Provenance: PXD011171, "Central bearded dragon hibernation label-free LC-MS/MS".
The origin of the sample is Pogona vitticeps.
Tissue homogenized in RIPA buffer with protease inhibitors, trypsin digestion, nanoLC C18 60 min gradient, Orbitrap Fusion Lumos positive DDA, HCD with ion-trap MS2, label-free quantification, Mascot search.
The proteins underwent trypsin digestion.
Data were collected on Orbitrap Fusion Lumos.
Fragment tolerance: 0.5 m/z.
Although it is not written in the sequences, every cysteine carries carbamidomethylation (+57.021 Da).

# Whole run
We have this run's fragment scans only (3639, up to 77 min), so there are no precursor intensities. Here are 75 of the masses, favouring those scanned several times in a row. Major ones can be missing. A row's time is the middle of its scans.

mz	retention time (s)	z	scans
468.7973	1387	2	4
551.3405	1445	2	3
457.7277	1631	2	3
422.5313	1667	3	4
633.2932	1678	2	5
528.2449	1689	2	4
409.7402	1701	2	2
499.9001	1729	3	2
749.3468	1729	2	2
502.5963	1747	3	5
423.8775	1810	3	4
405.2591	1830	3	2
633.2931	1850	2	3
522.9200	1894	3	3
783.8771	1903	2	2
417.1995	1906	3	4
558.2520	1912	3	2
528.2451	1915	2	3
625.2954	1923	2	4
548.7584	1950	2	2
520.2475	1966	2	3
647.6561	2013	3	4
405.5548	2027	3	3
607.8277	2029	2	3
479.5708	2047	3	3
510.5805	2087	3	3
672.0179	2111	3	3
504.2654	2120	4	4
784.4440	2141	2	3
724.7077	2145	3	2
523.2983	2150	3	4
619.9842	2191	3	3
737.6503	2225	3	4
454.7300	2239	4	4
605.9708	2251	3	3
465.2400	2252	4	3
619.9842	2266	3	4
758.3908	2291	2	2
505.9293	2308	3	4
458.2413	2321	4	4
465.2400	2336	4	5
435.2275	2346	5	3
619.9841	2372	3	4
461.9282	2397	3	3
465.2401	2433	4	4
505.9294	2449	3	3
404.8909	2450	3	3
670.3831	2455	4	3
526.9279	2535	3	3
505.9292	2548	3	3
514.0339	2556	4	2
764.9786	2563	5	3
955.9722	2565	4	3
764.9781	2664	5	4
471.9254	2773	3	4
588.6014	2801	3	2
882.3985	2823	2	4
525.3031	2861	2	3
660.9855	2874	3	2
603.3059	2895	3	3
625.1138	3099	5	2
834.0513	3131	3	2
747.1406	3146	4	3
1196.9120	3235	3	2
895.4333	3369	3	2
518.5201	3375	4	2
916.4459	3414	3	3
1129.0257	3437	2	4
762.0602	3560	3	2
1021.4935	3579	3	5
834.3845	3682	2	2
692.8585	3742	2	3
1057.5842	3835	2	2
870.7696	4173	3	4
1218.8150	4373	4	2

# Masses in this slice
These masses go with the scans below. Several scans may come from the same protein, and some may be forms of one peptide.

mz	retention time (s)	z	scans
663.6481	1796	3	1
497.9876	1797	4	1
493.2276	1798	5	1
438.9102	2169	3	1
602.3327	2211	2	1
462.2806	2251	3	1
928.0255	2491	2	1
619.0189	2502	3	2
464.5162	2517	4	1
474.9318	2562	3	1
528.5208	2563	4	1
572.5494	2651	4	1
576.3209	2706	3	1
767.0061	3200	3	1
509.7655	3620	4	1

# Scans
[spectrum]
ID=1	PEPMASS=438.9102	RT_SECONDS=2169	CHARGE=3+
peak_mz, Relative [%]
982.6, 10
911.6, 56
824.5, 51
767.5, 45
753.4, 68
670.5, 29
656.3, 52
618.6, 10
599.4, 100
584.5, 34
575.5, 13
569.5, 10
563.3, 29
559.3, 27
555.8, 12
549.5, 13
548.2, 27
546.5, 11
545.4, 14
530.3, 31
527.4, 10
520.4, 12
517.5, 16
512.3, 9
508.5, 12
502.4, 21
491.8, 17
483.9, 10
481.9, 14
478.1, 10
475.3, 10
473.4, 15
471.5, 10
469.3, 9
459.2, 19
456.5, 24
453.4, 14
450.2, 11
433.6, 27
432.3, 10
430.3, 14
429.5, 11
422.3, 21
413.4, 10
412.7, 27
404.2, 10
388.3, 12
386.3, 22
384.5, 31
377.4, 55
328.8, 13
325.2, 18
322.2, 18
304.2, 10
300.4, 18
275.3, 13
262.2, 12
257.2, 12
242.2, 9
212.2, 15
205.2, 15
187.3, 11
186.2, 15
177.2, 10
Interpretation: FGGAASGPAPNIKK (99%)
Assigned peaks: a2 177.2 | b2 205.2 | b3 262.2 | y2 275.3 | y7²⁺ 384.5 | y3 388.3 | b5 404.2 | y8²⁺ 412.7 | y9²⁺ 456.5 | y10²⁺ 491.8 | y4 502.4 | y11²⁺ 527.4 | b7 548.2 | y12²⁺ 555.8 | y13²⁺ 584.5 | y5 599.4 | y6 670.5 | y7 767.5 | y8 824.5 | y9 911.6 | y10 982.6

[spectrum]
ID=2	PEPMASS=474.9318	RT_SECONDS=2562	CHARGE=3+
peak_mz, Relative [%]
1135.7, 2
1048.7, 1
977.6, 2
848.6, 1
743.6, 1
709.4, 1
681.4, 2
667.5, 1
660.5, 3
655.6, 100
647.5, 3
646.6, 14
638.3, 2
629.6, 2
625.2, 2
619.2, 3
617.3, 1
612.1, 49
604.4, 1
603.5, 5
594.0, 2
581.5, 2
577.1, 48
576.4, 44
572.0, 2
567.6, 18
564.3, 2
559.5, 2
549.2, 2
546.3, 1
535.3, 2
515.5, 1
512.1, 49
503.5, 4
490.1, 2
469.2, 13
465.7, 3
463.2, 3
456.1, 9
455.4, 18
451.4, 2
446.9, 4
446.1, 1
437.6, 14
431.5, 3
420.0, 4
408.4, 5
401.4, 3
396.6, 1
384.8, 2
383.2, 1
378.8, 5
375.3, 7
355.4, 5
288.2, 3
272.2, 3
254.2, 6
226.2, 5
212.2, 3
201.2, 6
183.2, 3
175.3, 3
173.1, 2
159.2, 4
Interpretation: [Acetyl]-ASAELAEKLHRR (99%)
Assigned peaks: y1 175.3 | b2-H2O 183.2 | b2 201.2 | b3-H2O 254.2 | b3 272.2 | y5²⁺ 355.4 | b4 401.4 | y10³⁺ 408.4 | y6²⁺ 420.0 | y11³⁺ 437.6 | y7²⁺ 455.4 | y8²⁺ 512.1 | y4-NH3 564.3 | y9-H2O²⁺ 567.6 | y9²⁺ 576.4 | y4 581.5 | y10²⁺ 612.1 | y11-H2O²⁺ 646.6 | y11²⁺ 655.6

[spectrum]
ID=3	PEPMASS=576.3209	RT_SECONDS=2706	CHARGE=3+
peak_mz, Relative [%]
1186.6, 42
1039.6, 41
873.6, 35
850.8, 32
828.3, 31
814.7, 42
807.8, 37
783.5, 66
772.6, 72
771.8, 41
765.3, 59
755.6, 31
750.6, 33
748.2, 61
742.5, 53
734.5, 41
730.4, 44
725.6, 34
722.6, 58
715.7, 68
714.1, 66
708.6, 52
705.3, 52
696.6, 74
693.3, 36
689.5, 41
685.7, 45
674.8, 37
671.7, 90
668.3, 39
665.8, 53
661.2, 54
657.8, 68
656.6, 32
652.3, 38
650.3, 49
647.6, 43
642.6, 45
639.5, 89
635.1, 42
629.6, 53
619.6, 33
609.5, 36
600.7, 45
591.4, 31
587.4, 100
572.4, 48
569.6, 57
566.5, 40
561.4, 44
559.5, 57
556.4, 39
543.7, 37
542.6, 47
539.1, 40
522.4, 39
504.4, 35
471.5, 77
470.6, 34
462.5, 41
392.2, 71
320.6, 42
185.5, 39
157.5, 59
Interpretation: AIVEKFGGAASGPAPNIK (99%)
Assigned peaks: y4 471.5 | y5 542.6 | y6 639.5 | y7 696.6 | y15²⁺ 722.6 | b16²⁺ 734.5 | y8 783.5 | b9 873.6 | y12 1039.6 | y13 1186.6

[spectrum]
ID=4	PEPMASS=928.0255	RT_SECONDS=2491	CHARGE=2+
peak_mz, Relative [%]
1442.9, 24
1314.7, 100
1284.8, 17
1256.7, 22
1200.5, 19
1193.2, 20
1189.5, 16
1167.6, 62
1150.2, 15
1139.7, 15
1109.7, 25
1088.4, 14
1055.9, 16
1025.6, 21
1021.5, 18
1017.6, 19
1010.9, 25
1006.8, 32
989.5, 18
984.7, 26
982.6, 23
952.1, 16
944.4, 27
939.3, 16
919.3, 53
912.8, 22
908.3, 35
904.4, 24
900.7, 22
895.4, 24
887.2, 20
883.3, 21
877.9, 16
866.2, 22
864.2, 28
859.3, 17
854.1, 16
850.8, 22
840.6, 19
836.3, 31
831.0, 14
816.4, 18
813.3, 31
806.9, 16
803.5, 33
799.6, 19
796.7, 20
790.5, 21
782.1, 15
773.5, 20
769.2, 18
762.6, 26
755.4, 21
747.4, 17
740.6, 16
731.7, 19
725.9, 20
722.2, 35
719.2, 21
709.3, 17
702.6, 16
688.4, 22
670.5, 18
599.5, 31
Compared with scan 3, this peptide measures about 128.10 Da heavier. Shifted by that mass: that scan's y4 to 599.5 (y5 here), y12 to 1167.6 (y13 here), y13 to 1314.7 (y14 here).
Interpretation: AIVEKFGGAASGPAPNIKK (99%)
Assigned peaks: y5 599.5 | y6 or b6-H2O 670.5 | b6 688.4 | y15²⁺ 722.2 | y17²⁺ 836.3 | p-H2O²⁺ 919.3 | b10 944.4 | y10 982.6 | y13 1167.6 | b14 1256.7 | y14 1314.7 | y15 1442.9

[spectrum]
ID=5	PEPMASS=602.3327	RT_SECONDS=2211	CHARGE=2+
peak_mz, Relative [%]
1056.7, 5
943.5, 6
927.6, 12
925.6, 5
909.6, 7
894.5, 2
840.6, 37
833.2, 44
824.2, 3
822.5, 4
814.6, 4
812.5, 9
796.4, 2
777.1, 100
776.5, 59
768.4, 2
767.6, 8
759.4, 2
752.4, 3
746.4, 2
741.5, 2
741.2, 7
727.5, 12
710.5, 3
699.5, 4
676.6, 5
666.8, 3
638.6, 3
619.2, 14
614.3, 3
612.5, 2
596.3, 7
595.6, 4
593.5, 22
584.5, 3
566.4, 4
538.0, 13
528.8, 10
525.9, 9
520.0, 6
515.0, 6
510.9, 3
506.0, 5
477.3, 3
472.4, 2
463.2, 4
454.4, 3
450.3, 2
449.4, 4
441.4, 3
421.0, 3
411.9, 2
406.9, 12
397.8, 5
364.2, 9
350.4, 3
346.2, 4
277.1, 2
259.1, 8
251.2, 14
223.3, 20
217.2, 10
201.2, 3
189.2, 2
Interpretation: EVRKTIISEE (99%)
Assigned peaks: a2 201.2 | y2-H2O 259.1 | y2 277.1 | y3-H2O 346.2 | y3 364.2 | y4 477.3 | b9²⁺ or y9-H2O²⁺ 528.8 | y9²⁺ 538.0 | p-H2O²⁺ 593.5 | b5 614.3 | a6 699.5 | b6-NH3 710.5 | b6 727.5 | a7 812.5 | b7-H2O 822.5 | b7 840.6 | b8-H2O 909.6 | b8 927.6

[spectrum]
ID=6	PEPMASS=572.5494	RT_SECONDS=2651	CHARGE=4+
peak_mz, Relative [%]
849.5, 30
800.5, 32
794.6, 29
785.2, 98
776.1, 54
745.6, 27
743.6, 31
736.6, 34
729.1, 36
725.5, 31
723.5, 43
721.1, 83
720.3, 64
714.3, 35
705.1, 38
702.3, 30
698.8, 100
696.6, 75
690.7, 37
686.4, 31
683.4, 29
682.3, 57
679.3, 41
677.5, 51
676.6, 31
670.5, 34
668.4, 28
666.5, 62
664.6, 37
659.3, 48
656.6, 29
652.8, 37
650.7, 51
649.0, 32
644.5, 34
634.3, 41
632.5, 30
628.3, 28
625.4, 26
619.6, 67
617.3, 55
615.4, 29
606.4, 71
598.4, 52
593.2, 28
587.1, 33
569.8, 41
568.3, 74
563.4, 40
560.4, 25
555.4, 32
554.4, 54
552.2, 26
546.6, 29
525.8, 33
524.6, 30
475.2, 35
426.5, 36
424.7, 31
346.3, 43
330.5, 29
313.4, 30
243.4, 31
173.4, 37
Interpretation: SLHHMIESDTSGEYKKALLK (99%)
Assigned peaks: b4 475.2 | p-H2O⁴⁺ 568.3 | b16³⁺ 615.4 | y12-NH3²⁺ or y12-H2O²⁺ 668.4 | y13²⁺ 720.3 | y14²⁺ 785.2 | b14²⁺ 794.6

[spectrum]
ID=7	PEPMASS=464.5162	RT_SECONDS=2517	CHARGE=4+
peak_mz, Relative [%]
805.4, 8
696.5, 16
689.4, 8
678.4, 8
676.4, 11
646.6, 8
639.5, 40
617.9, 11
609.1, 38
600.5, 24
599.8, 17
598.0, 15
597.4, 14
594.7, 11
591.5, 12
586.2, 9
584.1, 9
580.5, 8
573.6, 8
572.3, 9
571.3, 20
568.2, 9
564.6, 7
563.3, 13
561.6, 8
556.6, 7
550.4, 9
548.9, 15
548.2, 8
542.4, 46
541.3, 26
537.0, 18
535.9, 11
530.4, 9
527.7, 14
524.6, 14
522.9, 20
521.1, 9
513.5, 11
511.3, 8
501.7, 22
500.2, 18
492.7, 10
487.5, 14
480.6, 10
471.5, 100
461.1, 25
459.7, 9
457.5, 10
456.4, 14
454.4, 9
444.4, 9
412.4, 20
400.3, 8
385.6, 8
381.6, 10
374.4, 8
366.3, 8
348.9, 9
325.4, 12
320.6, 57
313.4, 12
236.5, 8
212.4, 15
Against scan 3, this peptide measures about 128.09 Da heavier. The peaks in common include scan 3's y4, y5, y6 and y7.
Interpretation: KAIVEKFGGAASGPAPNIK (99%)
Assigned peaks: b3 313.4 | y6²⁺ 320.6 | y7²⁺ 348.9 | y3 374.4 | b4 412.4 | y4 471.5 | b11²⁺ 537.0 | b5 541.3 | y5 542.4 | b12²⁺ 580.5 | b13²⁺ 609.1 | y6 639.5 | y7-H2O 678.4 | y7 696.5

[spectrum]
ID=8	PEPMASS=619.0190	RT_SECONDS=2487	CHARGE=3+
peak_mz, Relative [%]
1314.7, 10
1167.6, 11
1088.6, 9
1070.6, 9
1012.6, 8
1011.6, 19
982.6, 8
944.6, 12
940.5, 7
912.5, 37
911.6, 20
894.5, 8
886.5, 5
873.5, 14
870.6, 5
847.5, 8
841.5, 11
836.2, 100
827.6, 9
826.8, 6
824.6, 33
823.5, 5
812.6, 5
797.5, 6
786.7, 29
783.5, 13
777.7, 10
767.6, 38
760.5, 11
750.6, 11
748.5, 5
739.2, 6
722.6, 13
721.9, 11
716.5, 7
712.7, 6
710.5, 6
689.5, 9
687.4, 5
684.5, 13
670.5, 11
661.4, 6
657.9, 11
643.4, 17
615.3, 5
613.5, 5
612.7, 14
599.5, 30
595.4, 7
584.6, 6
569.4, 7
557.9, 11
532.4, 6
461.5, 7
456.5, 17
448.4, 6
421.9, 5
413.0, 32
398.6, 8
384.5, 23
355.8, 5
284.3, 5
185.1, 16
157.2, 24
The same neutral mass as scan 4, in a different charge state and at about the same time. The peaks in common include that scan's b10, y5, y10, y14, y15²⁺ and y17²⁺.
Interpretation: AIVEKFGGAASGPAPNIKK (99%)
Assigned peaks: a2 157.2 | b2 185.1 | b3 284.3 | y8²⁺ 413.0 | y9²⁺ 456.5 | y17³⁺ 557.9 | y18³⁺ 595.4 | y5 599.5 | y14²⁺ 657.9 | y6 670.5 | y15²⁺ 721.9 | y7-NH3 750.6 | y7 767.6 | y16-H2O²⁺ 777.7 | y16²⁺ 786.7 | y8 824.6 | y17²⁺ 836.2 | b9 873.5 | y9-NH3 894.5 | y9 911.6 | b10 944.6 | y10 982.6 | b12-H2O 1070.6 | b12 1088.6 | y13 or b13-H2O 1167.6 | y14 1314.7

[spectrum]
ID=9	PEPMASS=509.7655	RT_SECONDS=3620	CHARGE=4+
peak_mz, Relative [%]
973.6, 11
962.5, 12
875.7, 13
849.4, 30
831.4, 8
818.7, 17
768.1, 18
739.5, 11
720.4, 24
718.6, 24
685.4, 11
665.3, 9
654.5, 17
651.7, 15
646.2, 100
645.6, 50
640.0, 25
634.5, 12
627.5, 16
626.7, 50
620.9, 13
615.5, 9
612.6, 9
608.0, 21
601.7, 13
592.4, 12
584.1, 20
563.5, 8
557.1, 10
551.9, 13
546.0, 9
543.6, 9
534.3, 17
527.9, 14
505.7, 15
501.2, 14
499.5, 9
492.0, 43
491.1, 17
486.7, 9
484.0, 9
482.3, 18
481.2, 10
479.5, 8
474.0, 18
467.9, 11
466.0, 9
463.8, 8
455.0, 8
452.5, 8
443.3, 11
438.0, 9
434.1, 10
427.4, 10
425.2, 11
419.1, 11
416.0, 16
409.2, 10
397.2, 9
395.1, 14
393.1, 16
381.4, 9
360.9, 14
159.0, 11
Interpretation: TGGANTVKTMLLEWCRAK (99%)
Assigned peaks: y5²⁺ 360.9 | b9²⁺ 416.0 | b10²⁺ 481.2 | y4 534.3 | y16³⁺ 626.7 | y10-H2O²⁺ or y17³⁺ 645.6 | y10²⁺ 654.5 | y11²⁺ 718.6 | y5 720.4 | y12²⁺ 768.1 | y13²⁺ 818.7 | y6 849.4 | y14²⁺ 875.7 | y7 962.5

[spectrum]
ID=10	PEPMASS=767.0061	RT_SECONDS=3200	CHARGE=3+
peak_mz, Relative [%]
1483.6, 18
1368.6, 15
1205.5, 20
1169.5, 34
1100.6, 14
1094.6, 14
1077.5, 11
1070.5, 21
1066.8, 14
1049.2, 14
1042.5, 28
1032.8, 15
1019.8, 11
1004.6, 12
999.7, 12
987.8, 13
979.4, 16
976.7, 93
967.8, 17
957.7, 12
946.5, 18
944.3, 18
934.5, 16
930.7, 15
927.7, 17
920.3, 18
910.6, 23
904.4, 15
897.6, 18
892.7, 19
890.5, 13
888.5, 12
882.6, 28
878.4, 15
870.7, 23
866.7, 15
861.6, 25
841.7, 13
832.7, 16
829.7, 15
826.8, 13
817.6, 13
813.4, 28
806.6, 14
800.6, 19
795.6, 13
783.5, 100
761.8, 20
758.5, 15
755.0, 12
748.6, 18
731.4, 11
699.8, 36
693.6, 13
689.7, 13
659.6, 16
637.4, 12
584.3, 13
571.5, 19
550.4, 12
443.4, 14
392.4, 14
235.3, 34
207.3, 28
Interpretation: SFIPDQKDYYCVPCYESK (99%)
Assigned peaks: a2 207.3 | b2 235.3 | y6²⁺ 392.4 | y6 783.5 | y12²⁺ 806.6 | y13²⁺ 870.7 | y7 882.6 | y15²⁺ 976.7 | y8 1042.5 | b9 1094.6 | y9 1205.5 | y10 1368.6 | y11 1483.6

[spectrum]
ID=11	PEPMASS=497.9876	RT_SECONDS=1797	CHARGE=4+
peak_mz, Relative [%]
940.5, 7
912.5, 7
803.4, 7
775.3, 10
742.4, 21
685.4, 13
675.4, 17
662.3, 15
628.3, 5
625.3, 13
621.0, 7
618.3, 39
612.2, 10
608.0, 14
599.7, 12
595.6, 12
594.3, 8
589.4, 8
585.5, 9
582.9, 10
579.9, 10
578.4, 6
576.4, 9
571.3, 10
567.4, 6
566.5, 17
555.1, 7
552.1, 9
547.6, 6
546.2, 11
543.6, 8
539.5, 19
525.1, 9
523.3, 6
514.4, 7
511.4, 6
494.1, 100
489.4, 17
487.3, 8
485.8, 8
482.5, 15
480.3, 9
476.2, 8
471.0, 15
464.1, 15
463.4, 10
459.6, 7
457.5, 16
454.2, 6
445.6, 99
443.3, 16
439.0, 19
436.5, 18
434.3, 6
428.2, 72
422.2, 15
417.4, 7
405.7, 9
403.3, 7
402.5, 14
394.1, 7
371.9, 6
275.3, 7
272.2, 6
Interpretation: HHEEEIHHHKEEIER (99%)
Assigned peaks: b2 275.3 | y6²⁺ 402.5 | y9³⁺ 405.7 | y3 417.4 | y7²⁺ 471.0 | b8²⁺ or b12³⁺ 525.1 | y8²⁺ 539.5 | y4 546.2 | y9²⁺ 608.0 | y14³⁺ 618.3 | b5 662.3 | y5 675.4 | b6 775.3 | y6 803.4 | b7 912.5 | y7 940.5

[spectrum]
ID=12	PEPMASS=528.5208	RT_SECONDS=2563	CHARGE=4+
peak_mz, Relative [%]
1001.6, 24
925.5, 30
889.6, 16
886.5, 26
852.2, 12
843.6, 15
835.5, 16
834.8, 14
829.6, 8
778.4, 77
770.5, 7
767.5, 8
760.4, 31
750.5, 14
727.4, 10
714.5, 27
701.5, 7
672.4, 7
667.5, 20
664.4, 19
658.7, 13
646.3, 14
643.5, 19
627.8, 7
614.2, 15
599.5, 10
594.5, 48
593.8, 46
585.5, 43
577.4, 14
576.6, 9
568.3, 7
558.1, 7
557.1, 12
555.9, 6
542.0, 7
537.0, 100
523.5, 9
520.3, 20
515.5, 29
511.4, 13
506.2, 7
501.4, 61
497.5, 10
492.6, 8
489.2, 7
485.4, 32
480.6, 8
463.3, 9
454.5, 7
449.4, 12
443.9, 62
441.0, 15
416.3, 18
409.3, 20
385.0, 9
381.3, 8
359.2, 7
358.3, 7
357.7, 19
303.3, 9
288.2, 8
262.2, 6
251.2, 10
Interpretation: GTIHPASNFNADGDAQVLRK (99%)
Assigned peaks: y2 303.3 | y6²⁺ 357.7 | a4 381.3 | b4 409.3 | y3 416.3 | y8²⁺ 443.9 | b9²⁺ 463.3 | y9²⁺ 501.4 | b10-H2O²⁺ 511.4 | y4 515.5 | b10²⁺ 520.3 | y10²⁺ 537.0 | b11²⁺ 555.9 | y16³⁺ 568.3 | b6 577.4 | y11²⁺ 593.8 | y5 643.5 | b7-H2O 646.3 | b7 664.4 | y12²⁺ 667.5 | y6 714.5 | b8-H2O 760.4 | b8 778.4 | y7 829.6 | y16²⁺ 852.2 | y8 886.5 | b9 925.5 | y9 1001.6

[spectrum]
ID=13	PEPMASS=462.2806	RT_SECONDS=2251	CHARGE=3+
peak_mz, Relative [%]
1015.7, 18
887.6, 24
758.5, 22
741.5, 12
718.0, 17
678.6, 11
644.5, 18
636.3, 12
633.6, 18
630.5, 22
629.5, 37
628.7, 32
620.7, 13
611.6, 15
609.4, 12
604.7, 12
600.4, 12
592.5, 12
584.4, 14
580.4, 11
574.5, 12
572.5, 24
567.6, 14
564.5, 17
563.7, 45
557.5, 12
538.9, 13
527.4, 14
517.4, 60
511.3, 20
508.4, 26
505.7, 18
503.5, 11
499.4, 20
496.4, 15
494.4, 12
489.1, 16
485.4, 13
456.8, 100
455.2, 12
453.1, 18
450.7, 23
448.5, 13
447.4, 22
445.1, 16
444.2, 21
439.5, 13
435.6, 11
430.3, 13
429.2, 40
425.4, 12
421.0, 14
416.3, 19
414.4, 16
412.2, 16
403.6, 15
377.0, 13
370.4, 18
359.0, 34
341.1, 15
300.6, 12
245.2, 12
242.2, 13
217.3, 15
Interpretation: KLQKEQLTQLR (95%)
Assigned peaks: b2 242.2 | b3 370.4 | y3 416.3 | b8²⁺ 485.4 | y4-H2O or y8-H2O²⁺ 499.4 | y8²⁺ 508.4 | y4 517.4 | y9²⁺ 572.5 | y10²⁺ 628.7 | y6 758.5 | y7 887.6 | y8 1015.7

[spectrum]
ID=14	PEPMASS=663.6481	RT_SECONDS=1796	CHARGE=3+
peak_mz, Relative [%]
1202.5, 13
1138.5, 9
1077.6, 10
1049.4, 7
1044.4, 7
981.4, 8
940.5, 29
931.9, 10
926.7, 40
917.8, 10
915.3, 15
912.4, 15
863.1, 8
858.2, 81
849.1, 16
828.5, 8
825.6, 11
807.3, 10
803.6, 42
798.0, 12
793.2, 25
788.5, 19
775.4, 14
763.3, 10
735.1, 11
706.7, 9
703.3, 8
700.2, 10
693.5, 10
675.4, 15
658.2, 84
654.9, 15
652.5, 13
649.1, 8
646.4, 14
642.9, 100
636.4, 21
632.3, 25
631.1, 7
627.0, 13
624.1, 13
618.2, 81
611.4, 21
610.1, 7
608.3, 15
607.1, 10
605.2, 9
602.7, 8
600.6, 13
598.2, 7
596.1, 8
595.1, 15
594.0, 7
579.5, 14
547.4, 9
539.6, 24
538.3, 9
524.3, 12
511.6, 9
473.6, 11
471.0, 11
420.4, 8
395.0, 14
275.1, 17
Same neutral mass as scan 11, in a different charge state and at about the same time. Shared peaks include that scan's b6, b7, y5, y6, y7, y7²⁺, y8²⁺ and y14³⁺.
Interpretation: HHEEEIHHHKEEIER (99%)
Assigned peaks: b2 275.1 | y7²⁺ 471.0 | y8²⁺ 539.6 | b9²⁺ 594.0 | y14³⁺ 618.2 | y5 675.4 | b6 775.4 | y6 803.6 | y13-H2O²⁺ 849.1 | y13²⁺ 858.2 | b7 912.4 | y14²⁺ 926.7 | y7 940.5 | b8 1049.4 | y8 1077.6

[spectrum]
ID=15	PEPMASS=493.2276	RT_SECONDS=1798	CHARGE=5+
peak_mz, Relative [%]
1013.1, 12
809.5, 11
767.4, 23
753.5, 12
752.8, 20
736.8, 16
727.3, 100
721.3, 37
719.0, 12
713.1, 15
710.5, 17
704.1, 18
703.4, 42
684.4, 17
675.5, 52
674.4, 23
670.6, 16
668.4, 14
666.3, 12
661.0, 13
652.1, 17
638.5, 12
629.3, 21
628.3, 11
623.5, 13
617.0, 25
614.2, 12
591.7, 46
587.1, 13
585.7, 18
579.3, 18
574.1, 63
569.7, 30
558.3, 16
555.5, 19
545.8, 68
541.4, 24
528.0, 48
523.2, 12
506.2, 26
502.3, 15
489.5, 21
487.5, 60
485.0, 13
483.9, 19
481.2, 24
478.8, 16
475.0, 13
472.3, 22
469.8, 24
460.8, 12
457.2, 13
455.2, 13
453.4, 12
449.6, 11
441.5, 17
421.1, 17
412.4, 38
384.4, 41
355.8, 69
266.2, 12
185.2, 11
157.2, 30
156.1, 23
Interpretation: VAIASHEHIHQEGDDGHAHHQH (99%)
Assigned peaks: y1 156.1 | b3-H2O or y2-H2O 266.2 | y7²⁺ 412.4 | y3 421.1 | y8²⁺ 469.8 | y4 558.3 | b6 579.3 | y5 629.3 | y12²⁺ 684.4 | y18³⁺ 703.4 | y19³⁺ or b20³⁺ 727.3 | y13²⁺ 752.8 | y14²⁺ 809.5

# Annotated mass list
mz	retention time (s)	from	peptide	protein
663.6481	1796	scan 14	HHEEEIHHHKEEIER	ATP5IF1
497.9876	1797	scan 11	HHEEEIHHHKEEIER	ATP5IF1
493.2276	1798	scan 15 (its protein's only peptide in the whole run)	VAIASHEHIHQEGDDGHAHHQH	Protein S100 (A0A6J0V0G1) (rests on one peptide)
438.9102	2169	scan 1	FGGAASGPAPNIKK	SMTNL1
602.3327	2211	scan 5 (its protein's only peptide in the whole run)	EVRKTIISEE	Myosin-4-like (A0ABM5FMB9) (rests on one peptide)
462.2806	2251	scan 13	KLQKEQLTQLR	ATP5IF1
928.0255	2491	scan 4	AIVEKFGGAASGPAPNIKK	SMTNL1
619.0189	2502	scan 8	AIVEKFGGAASGPAPNIKK	SMTNL1
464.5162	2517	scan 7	KAIVEKFGGAASGPAPNIK	SMTNL1
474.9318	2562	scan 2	[Acetyl]-ASAELAEKLHRR	EFHD1
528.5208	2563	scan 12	GTIHPASNFNADGDAQVLRK	ANXA6
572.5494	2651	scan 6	SLHHMIESDTSGEYKKALLK	ANXA6
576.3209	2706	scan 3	AIVEKFGGAASGPAPNIK	SMTNL1
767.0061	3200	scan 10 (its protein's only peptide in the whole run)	SFIPDQKDYYCVPCYESK	FHL3 (rests on one peptide)
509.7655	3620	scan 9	TGGANTVKTMLLEWCRAK	SMTNL1

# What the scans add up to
- Scans 1, 3, 4, 7, 8 and 9: 5 peptides of Smoothelin-like protein 1 isoform X1 (SMTNL1, A0ABM5F7Z4). These scans cover residues 318-355 of its 458 residues.
- Scans 6 and 12: 2 peptides of Annexin (ANXA6, A0A6J0UY67). These scans cover residues 300-319 and 355-374 of its 673 residues.
- Scans 11, 13 and 14: 2 peptides of ATPase inhibitor, mitochondrial (ATP5IF1, A0A6J0V3U2). These scans cover residues 61-71 and 73-87 of its 106 residues.